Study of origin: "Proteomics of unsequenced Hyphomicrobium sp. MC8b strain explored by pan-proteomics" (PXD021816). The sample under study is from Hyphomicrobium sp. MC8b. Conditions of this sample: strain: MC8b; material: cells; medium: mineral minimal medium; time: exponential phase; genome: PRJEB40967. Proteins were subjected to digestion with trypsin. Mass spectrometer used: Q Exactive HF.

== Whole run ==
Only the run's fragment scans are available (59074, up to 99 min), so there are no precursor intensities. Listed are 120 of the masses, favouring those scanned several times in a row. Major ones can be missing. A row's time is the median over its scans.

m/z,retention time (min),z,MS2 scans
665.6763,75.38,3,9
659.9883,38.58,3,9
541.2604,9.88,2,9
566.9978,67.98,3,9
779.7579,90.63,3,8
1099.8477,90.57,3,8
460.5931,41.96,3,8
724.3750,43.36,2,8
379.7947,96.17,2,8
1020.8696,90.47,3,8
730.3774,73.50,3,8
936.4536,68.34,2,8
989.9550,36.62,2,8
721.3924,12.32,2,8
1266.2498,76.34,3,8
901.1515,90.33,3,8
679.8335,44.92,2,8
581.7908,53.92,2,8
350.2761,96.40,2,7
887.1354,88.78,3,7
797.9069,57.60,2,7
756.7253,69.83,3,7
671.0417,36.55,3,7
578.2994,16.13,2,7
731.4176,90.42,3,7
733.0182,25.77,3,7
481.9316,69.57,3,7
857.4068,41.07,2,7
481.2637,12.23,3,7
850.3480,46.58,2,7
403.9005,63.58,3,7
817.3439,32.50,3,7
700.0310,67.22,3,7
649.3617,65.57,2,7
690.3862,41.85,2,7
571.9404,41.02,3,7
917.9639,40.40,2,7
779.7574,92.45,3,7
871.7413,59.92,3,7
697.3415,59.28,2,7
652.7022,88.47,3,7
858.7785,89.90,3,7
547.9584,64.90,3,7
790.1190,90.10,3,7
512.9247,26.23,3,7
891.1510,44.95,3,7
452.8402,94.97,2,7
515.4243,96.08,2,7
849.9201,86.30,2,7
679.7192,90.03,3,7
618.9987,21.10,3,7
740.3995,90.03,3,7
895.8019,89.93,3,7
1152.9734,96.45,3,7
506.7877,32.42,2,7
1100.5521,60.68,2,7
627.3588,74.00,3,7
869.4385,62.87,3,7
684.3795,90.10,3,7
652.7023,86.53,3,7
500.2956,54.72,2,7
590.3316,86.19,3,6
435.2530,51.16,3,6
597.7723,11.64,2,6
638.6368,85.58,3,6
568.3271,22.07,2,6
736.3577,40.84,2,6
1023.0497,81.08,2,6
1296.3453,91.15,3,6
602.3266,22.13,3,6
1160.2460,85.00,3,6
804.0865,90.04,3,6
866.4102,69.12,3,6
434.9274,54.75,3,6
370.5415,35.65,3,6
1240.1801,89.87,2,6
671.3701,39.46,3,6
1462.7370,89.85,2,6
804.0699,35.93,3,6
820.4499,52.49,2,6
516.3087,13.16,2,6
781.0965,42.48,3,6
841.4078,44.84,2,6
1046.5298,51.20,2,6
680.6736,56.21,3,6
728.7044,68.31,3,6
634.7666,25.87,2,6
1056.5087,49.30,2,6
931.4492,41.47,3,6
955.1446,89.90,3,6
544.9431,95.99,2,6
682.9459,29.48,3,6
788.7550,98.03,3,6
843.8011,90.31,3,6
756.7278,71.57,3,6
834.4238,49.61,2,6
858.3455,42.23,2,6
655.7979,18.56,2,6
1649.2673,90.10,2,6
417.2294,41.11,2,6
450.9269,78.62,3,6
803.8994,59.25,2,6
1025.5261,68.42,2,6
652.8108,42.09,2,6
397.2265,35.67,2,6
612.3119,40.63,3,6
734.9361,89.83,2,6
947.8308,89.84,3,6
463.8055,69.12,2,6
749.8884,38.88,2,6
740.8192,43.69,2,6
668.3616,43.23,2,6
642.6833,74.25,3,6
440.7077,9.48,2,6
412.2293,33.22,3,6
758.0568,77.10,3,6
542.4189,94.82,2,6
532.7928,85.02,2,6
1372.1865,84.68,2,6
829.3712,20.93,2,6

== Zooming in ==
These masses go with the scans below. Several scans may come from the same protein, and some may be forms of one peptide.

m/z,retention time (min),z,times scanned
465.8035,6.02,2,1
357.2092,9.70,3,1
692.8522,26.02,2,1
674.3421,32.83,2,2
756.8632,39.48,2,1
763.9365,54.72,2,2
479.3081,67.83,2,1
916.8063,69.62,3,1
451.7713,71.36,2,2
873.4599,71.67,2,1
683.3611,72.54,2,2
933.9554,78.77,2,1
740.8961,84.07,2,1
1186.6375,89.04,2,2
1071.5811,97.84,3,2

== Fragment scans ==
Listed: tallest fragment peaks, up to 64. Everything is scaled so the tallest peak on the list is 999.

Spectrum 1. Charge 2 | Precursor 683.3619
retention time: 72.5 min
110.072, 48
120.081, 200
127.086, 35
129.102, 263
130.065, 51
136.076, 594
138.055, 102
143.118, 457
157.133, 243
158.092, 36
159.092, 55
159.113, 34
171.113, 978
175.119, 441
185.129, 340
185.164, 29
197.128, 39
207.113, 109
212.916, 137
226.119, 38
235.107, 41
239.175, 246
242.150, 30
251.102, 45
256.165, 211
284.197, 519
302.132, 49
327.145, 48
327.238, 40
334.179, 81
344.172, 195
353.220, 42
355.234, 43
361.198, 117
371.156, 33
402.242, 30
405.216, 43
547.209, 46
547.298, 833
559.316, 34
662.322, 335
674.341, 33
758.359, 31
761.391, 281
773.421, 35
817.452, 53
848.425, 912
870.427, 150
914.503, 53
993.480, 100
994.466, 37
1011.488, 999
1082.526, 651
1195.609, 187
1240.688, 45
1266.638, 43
Annotation: no ion series assigned
Peptide: unassigned

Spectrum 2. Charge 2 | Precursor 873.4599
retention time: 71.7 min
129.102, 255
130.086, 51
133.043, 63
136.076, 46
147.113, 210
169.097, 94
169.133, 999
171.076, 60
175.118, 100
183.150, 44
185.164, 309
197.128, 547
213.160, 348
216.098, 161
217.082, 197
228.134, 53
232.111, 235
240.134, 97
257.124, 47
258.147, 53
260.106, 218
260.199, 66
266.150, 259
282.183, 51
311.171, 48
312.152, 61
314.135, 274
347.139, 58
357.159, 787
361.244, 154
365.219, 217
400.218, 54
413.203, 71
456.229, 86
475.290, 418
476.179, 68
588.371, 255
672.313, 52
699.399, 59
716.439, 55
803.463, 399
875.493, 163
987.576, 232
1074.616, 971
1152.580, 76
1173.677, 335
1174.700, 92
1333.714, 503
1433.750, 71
Annotation: no ion series assigned
Peptide: no reliable match

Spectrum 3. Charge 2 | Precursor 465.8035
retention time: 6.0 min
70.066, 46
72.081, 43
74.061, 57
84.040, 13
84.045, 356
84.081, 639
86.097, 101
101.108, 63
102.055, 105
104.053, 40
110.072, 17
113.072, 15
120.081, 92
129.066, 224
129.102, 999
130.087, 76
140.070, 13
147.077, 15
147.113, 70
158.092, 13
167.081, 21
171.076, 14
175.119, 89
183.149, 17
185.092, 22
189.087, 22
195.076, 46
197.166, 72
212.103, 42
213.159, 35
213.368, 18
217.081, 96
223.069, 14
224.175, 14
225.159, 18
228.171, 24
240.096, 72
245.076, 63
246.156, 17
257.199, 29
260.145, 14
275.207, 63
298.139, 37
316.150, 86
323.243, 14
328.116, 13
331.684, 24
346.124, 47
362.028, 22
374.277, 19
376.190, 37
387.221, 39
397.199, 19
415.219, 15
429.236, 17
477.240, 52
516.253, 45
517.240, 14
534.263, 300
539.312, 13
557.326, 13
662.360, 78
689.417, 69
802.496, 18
Annotation: 147.113 is y1 +K | 275.207 is y2 +K | 374.277 is y3 +V | 689.417 is y6 +VTD | 802.496 is y7 +I | 557.326 is b5 | 129.102 is y1-H2O | 130.087 is y1-NH3 | 257.199 is y2-H2O | 224.175 is b2-H2O | 225.159 is b2-NH3 | 323.243 is b3-H2O | 539.312 is b5-H2O | 101.108 is a1 | 72.081 is imm(V) | 74.061 is imm(T) | 84.081 is imm(K-NH3) | 86.097 is imm(L/I)
Peptide: KIVTDVKK - 85%; else something unlisted - 15%
Source protein: Phenylalanine--tRNA ligase beta subunit (pheT, A0A1I7MU44, Hyphomicrobium facile)
Probably mixed in: EQTDEMKGTSNR, 3+, precursor 465.88. Ions: 175.119 is y1 | 376.190 is y3 | 477.240 is y4 | 534.263 is y5 | 662.360 is y6

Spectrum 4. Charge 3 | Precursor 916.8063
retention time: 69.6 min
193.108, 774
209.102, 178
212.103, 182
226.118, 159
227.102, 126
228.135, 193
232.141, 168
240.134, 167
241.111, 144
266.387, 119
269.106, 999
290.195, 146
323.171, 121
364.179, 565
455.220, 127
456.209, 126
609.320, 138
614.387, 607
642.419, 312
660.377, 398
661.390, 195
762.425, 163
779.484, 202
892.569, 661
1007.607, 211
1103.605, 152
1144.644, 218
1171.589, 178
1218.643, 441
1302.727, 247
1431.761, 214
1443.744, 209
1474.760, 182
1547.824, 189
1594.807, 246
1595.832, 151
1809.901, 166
Annotation: 232.141 is y2 +GR | 642.419 is y6 | 779.484 is y7 +H | 892.569 is y8 +I | 1007.607 is y9 +D | 1144.644 is y10 +H | 1302.727 is y12 +GT | 1431.761 is y13 +E | 1594.807 is y14 +Y | 1809.901 is y16 +NT | 269.106 is b2 +HM | 609.320 is b5 +LNL | 364.179 is b3-H2O | 241.111 is a2 | 209.102 is int. HA | 228.135 is int. LN
Peptide: HMLNLETVNTYEGTHDIHALILGR selected as M+1 - 98%
Source protein: glutaryl-CoA dehydrogenase (ETF) (SAMN04488557_0199, A0A1I7MTX7, Hyphomicrobium facile)

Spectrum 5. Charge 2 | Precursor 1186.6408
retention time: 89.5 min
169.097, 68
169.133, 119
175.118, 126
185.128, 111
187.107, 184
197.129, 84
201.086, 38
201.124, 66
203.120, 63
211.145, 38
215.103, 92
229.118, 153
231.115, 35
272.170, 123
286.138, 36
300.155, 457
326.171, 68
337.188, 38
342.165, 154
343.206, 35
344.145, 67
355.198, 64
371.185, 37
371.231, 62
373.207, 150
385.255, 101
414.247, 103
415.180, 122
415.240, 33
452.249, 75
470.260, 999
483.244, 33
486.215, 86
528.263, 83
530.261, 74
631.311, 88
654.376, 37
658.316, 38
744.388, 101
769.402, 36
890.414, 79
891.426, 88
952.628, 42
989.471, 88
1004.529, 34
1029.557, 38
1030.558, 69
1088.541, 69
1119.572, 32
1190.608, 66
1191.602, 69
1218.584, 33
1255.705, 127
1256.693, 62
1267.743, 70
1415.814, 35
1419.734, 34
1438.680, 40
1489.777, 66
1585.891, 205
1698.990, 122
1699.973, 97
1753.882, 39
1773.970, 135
Annotation: 373.207 is y3 +PEK | 470.260 is y4 +P | 654.376 is y6 +AL | 769.402 is y7 +D | 1029.557 is y9 +FL | 185.128 is b2 +AL | 300.155 is b3 +D | 528.263 is b5 +VE | 1489.777 is b14 | 355.198 is y3-H2O | 452.249 is y4-H2O | 344.145 is int. DVE | 415.180 is int. DVEA | 631.311 is int. PVSAFE | 1030.558 is y9 isotope
Peptide: ALDVEAPVSAFEIFLDALPPEK selected as M+1 - 85%; else something unlisted - 15%
Source protein: Phenylalanine--tRNA ligase beta subunit (pheT, A0A1I7MU44, Hyphomicrobium facile)

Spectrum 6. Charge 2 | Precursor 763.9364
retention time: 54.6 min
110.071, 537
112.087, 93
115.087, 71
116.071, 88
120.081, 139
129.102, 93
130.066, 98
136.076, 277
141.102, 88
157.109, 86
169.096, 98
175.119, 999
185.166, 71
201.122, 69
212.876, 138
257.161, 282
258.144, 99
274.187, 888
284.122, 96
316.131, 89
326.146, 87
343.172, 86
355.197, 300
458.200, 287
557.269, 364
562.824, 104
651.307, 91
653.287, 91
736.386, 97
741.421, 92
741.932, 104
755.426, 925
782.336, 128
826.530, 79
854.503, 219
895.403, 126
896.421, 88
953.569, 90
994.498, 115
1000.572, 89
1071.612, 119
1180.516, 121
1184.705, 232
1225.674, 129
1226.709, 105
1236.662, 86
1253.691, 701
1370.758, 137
Annotation: 175.119 is y1 +R | 274.187 is y2 +V | 1000.572 is y9 | 1071.612 is y10 +A | 1184.705 is y11 +L | 1370.758 is y13 +GE | 343.172 is b3 +RGE | 741.421 is b7 | 854.503 is b8 +L | 953.569 is b9 +V | 562.824 is b11²⁺ +NG | 1253.691 is b12 +E | 157.109 is y1-H2O | 257.161 is y2-NH3 | 557.269 is y5-NH3 | 326.146 is b3-NH3 | 1236.662 is b12-NH3 | 755.426 is precursor-NH3²⁺ | 112.087 is imm(R-NH3)
Peptide: RGELALTLVNGEVR - 99%

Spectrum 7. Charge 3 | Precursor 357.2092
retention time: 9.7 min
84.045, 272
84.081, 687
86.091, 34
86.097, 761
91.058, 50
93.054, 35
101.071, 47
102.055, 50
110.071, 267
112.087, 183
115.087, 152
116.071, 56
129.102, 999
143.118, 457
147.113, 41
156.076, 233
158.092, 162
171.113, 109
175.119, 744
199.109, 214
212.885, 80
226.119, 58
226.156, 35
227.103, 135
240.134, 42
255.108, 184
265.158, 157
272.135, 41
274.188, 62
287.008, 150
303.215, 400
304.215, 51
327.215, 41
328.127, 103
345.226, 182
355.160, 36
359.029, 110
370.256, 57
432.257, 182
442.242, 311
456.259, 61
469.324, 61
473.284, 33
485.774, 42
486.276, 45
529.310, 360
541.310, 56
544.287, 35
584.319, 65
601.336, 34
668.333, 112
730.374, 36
Annotation: 175.119 is y1 +R | 303.215 is y2 +K | 432.257 is y3 +E | 529.310 is y4 +P | 265.158 is y4²⁺ | 485.774 is y8²⁺ | 541.310 is b5 | 158.092 is y1-NH3 | 129.102 is a2 | 143.118 is int. GI-CO | 171.113 is int. GI | 199.109 is int. PE-CO | 227.103 is int. PE | 272.135 is int. RD | 327.215 is int. GIR | 442.242 is int. GIRD | 84.045 is imm(E-H2O) | 84.081 is imm(K-NH3) | 86.097 is imm(L/I) | 102.055 is imm(E) | 112.087 is imm(R-NH3) | 486.276 is y8²⁺ isotope
Peptide: VGIRDPEKR - 98%
Source protein: Microcin C transport system ATP-binding protein (SAMN04488557_0463, A0A1I7MVI8, Hyphomicrobium facile)

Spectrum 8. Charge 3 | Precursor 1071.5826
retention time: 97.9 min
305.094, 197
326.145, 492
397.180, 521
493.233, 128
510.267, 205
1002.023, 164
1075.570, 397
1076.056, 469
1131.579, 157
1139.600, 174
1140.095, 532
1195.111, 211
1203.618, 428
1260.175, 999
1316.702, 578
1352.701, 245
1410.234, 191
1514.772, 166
Annotation: no ion series assigned
Peptide: no confident match

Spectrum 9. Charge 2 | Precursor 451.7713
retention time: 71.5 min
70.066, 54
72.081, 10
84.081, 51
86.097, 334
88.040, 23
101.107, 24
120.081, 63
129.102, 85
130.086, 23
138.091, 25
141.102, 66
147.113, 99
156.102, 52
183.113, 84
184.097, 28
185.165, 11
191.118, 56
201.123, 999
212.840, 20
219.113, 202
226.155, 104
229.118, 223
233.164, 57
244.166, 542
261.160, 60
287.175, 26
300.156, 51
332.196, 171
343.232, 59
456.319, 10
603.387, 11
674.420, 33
Annotation: 147.113 is y1 +K | 244.166 is y2 +P | 343.232 is y3 +V | 456.319 is y4 +I | 603.387 is y5 +F | 674.420 is y6 +A | 229.118 is b2 +DL | 300.156 is b3 +A | 129.102 is y1-H2O | 130.086 is y1-NH3 | 226.155 is y2-H2O | 88.040 is a1 | 201.123 is a2 | 191.118 is int. AF-CO | 219.113 is int. AF | 233.164 is int. FI-CO | 261.160 is int. FI | 332.196 is int. LAF | 70.066 is imm(P) | 72.081 is imm(V) | 84.081 is imm(K-NH3) | 86.097 is imm(L/I) | 101.107 is imm(K) | 120.081 is imm(F)
Peptide: DLAFIVPK - 99%
Source protein: Phenylalanine--tRNA ligase beta subunit (pheT, A0A1I7MU44, Hyphomicrobium facile)

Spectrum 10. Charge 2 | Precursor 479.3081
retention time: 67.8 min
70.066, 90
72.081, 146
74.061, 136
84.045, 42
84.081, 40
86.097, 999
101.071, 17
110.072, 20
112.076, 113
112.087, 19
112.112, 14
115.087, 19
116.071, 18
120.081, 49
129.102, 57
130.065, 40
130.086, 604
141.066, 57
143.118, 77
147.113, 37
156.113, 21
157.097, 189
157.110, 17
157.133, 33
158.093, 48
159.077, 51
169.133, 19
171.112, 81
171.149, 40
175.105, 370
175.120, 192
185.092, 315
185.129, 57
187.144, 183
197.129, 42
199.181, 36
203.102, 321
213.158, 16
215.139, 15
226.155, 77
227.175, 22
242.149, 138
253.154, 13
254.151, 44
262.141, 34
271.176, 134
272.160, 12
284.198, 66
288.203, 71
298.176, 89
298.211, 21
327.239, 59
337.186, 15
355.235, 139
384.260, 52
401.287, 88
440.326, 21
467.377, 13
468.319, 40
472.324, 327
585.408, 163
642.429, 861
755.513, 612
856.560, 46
Annotation: 175.120 is y1 +R | 288.203 is y2 +L | 401.287 is y3 +I | 472.324 is y4 +A | 585.408 is y5 +L | 642.429 is y6 +G | 755.513 is y7 +L | 856.560 is y8 +T | 203.102 is b2 +TT | 157.110 is y1-H2O | 158.093 is y1-NH3 | 271.176 is y2-NH3 | 384.260 is y3-NH3 | 185.092 is b2-H2O | 298.176 is b3-H2O | 74.061 is a1 | 175.105 is a2 | 143.118 is int. LG-CO | 157.133 is int. LA-CO | 171.112 is int. LG | 185.129 is int. LA | 187.144 is int. TL-CO | 197.129 is int. TL-H2O | 199.181 is int. IL-CO | 215.139 is int. TL | 227.175 is int. IL | 242.149 is int. GLA | 254.151 is int. TLG-H2O | 272.160 is int. TLG | 284.198 is int. LGL | 298.211 is int. LAI | 355.235 is int. LGLA | 86.097 is imm(L/I) | 112.087 is imm(R-NH3)
Peptide: TTLGLAILR - 50%; else TTLGLALLR - 50%
Source protein: Microcin C transport system ATP-binding protein (SAMN04488557_0463, A0A1I7MVI8, Hyphomicrobium facile)

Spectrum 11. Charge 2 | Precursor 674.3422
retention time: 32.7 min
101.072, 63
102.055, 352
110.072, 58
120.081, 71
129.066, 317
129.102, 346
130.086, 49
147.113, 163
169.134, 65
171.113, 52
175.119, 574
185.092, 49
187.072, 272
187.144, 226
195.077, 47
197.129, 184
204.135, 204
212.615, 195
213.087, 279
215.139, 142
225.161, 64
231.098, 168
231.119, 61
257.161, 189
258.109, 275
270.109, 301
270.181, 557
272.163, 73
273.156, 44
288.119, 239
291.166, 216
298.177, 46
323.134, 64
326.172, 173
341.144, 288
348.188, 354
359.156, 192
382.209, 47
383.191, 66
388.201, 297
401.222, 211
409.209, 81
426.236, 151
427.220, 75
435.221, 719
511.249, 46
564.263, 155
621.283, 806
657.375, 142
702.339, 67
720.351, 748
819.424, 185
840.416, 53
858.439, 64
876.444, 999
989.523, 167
Annotation: 147.113 is y1 +K | 204.135 is y2 +G | 291.166 is y3 +S | 348.188 is y4 +G | 435.221 is y5 +S | 564.263 is y6 +E | 621.283 is y7 +G | 720.351 is y8 +V | 819.424 is y9 +V | 876.444 is y10 +G | 989.523 is y11 +L | 129.066 is b2 +AG | 258.109 is b3 +E | 359.156 is b4 +T | 129.102 is y1-H2O | 130.086 is y1-NH3 | 273.156 is y3-H2O | 702.339 is y8-H2O | 858.439 is y10-H2O | 341.144 is b4-H2O | 511.249 is b6-H2O | 101.072 is a2 | 171.113 is int. LG | 187.072 is int. GE | 187.144 is int. TL-CO | 197.129 is int. TL-H2O | 213.087 is int. ET-H2O | 215.139 is int. TL | 231.098 is int. ET | 270.109 is int. GET-H2O | 270.181 is int. LGV | 272.163 is int. TLG | 288.119 is int. GET | 102.055 is imm(E)
Peptide: AGETLGVVGESGSGK - 99%
Source protein: Microcin C transport system ATP-binding protein (SAMN04488557_0463, A0A1I7MVI8, Hyphomicrobium facile)

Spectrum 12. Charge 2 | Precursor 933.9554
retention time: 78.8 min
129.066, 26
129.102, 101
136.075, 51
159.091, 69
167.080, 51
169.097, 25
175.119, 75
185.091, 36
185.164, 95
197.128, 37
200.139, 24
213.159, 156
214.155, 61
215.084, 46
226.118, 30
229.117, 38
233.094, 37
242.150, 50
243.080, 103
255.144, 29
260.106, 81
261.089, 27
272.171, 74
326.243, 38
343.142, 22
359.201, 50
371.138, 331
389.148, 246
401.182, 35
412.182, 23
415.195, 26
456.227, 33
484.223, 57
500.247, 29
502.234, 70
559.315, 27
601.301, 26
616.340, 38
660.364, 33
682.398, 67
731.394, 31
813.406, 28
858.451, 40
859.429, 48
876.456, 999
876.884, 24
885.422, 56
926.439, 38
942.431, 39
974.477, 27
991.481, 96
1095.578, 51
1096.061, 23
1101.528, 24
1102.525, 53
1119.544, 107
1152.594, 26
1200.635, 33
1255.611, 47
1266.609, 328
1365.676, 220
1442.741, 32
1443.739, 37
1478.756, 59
Annotation: 175.119 is y1 +R | 272.171 is y2 +P | 359.201 is y3 +S | 559.315 is y5 +SL | 616.340 is y6 +G | 876.456 is y8 +PY | 991.481 is y9 +D | 1119.544 is y10 +Q | 1266.609 is y11 +F | 1365.676 is y12 +V | 1478.756 is y13 +I | 261.089 is b2 +EM | 389.148 is b3 +Q | 502.234 is b4 +I | 601.301 is b5 +V | 255.144 is y2-NH3 | 858.451 is y8-H2O | 859.429 is y8-NH3 | 1101.528 is y10-H2O | 243.080 is b2-H2O | 371.138 is b3-H2O | 484.223 is b4-H2O | 233.094 is a2 | 167.080 is int. SP-H2O | 185.091 is int. SP | 185.164 is int. IV-CO | 213.159 is int. IV | 214.155 is int. QI-CO | 242.150 is int. QI | 260.106 is int. MQ | 136.075 is imm(Y)
Peptide: EMQIVFQDPYGSLSPR - 99%
Source protein: Microcin C transport system ATP-binding protein (SAMN04488557_0463, A0A1I7MVI8, Hyphomicrobium facile)

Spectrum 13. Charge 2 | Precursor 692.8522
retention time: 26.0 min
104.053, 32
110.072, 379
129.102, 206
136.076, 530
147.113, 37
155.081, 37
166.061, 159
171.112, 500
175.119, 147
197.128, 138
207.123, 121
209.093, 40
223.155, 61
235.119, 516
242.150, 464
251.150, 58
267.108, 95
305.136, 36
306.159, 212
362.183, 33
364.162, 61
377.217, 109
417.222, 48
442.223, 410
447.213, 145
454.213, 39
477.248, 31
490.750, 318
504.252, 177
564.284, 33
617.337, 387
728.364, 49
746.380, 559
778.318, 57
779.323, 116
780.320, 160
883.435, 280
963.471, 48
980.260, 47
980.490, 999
Annotation: 175.119 is y1 +R | 417.222 is y4 +GGQ | 504.252 is y5 +S | 617.337 is y6 +L | 746.380 is y7 +Q(+0.98) | 883.435 is y8 +H | 442.223 is y8²⁺ | 980.490 is y9 +P | 490.750 is y9²⁺ | 171.112 is b2 +LG | 242.150 is b3 +A | 728.364 is y7-H2O | 963.471 is y9-NH3 | 207.123 is int. PH-CO | 235.119 is int. PH | 267.108 is int. HQ(+0.98) | 364.162 is int. PHQ(+0.98) | 477.248 is int. PHQ(+0.98)L | 110.072 is imm(H) | 136.076 is imm(Y)
Peptide: LGAYPHQ(+0.98)LSGGQR - 99%
Source protein: Microcin C transport system ATP-binding protein (SAMN04488557_0463, A0A1I7MVI8, Hyphomicrobium facile)

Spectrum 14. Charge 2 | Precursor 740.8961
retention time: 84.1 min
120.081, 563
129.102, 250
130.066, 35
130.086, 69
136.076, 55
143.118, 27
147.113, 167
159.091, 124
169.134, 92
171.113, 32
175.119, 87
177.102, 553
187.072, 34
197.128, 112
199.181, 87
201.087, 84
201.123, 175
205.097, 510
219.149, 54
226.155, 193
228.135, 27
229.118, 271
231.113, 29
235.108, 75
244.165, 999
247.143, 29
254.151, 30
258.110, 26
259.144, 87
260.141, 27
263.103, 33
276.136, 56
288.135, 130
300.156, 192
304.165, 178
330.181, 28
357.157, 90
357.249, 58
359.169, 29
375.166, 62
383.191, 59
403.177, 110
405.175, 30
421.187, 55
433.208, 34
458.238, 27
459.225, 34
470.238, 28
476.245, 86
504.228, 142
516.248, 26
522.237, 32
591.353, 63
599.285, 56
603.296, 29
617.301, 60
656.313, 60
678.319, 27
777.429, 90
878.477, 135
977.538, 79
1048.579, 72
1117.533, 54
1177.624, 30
Annotation: 147.113 is y1 +K | 244.165 is y2 +P | 357.249 is y3 +I | 591.353 is y5 +SF | 777.429 is y6 +W | 878.477 is y7 +T | 977.538 is y8 +V | 1048.579 is y9 +A | 1177.624 is y10 +E | 205.097 is b2 +GF | 304.165 is b3 +V | 433.208 is b4 +E | 129.102 is y1-H2O | 130.086 is y1-NH3 | 226.155 is y2-H2O | 177.102 is a2 | 143.118 is int. AV-CO | 171.113 is int. AV | 201.087 is int. EA | 201.123 is int. VT | 219.149 is int. FV-CO | 229.118 is int. VE | 235.108 is int. SF | 247.143 is int. FV | 260.141 is int. TW-CO | 288.135 is int. TW | 300.156 is int. VEA | 357.157 is int. TWS-H2O | 375.166 is int. TWS | 403.177 is int. WSF-H2O | 421.187 is int. WSF | 458.238 is int. AVTW | 522.237 is int. TWSF | 120.081 is imm(F) | 159.091 is imm(W)
Peptide: GFVEAVTWSFIPK - 99%
Source protein: Phenylalanine--tRNA ligase beta subunit (pheT, A0A1I7MU44, Hyphomicrobium facile)

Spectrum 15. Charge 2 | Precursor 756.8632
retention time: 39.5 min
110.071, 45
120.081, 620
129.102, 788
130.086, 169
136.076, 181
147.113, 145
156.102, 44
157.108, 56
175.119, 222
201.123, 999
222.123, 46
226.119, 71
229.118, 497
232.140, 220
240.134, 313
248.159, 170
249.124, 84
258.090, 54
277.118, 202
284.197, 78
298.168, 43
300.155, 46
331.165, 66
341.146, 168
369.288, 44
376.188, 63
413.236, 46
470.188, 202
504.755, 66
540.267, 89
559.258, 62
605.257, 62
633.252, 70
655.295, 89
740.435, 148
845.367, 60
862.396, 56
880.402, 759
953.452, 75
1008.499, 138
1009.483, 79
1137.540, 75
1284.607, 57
Annotation: 147.113 is y1 +K | 248.159 is y2 +T | 540.267 is y4 +EY | 655.295 is y5 +D | 1008.499 is y8 +NPK(+14.02) | 504.755 is y8²⁺ | 1137.540 is y9 +E | 1284.607 is y10 +F | 229.118 is b2 +DI | 376.188 is b3 +F | 129.102 is y1-H2O | 130.086 is y1-NH3 | 201.123 is a2 | 249.124 is int. FE-CO | 277.118 is int. FE | 341.146 is int. ENP | 120.081 is imm(F) | 136.076 is imm(Y)
Peptide: DIFENPK(+14.02)DEYTK - 70%; else DIFENPKD(+14.02)EYTK - 15%; else something unlisted - 15%
Source protein: Microcin C transport system ATP-binding protein (SAMN04488557_0463, A0A1I7MVI8, Hyphomicrobium facile)

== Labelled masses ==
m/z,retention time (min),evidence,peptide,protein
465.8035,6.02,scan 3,KIVTDVKK,pheT
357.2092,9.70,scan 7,VGIRDPEKR,Microcin C transport system ATP-binding protein (A0A1I7MVI8)
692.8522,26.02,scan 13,LGAYPHQ(+0.98)LSGGQR,Microcin C transport system ATP-binding protein (A0A1I7MVI8)
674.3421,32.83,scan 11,AGETLGVVGESGSGK,Microcin C transport system ATP-binding protein (A0A1I7MVI8)
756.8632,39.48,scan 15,DIFENPK(+14.02)DEYTK (site uncertain),Microcin C transport system ATP-binding protein (A0A1I7MVI8)
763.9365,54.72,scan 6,RGELALTLVNGEVR,-
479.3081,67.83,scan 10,TTLGLAILR (I or L uncertain),Microcin C transport system ATP-binding protein (A0A1I7MVI8)
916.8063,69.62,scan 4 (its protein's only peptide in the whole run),HMLNLETVNTYEGTHDIHALILGR selected as M+1,glutaryl-CoA dehydrogenase (ETF) (A0A1I7MTX7) (rests on one peptide)
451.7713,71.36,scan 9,DLAFIVPK,pheT
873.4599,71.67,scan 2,unassigned,-
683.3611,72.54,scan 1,unassigned,-
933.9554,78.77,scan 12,EMQIVFQDPYGSLSPR,Microcin C transport system ATP-binding protein (A0A1I7MVI8)
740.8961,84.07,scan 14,GFVEAVTWSFIPK,pheT
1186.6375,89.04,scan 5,ALDVEAPVSAFEIFLDALPPEK selected as M+1,pheT
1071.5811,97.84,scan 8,unassigned,-

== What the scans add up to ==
- Scans 3, 5, 9 and 14: 4 peptides of Phenylalanine--tRNA ligase beta subunit (pheT, A0A1I7MU44, Hyphomicrobium facile). These scans cover residues 514-526, 682-703, 723-730 and 795-802 of its 810 residues.
- Scans 7, 10, 11, 12, 13 and 15: 6 peptides of Microcin C transport system ATP-binding protein (SAMN04488557_0463, A0A1I7MVI8, Hyphomicrobium facile). These scans cover residues 142-163, 312-335, 364-379 and 513-524 of its 543 residues.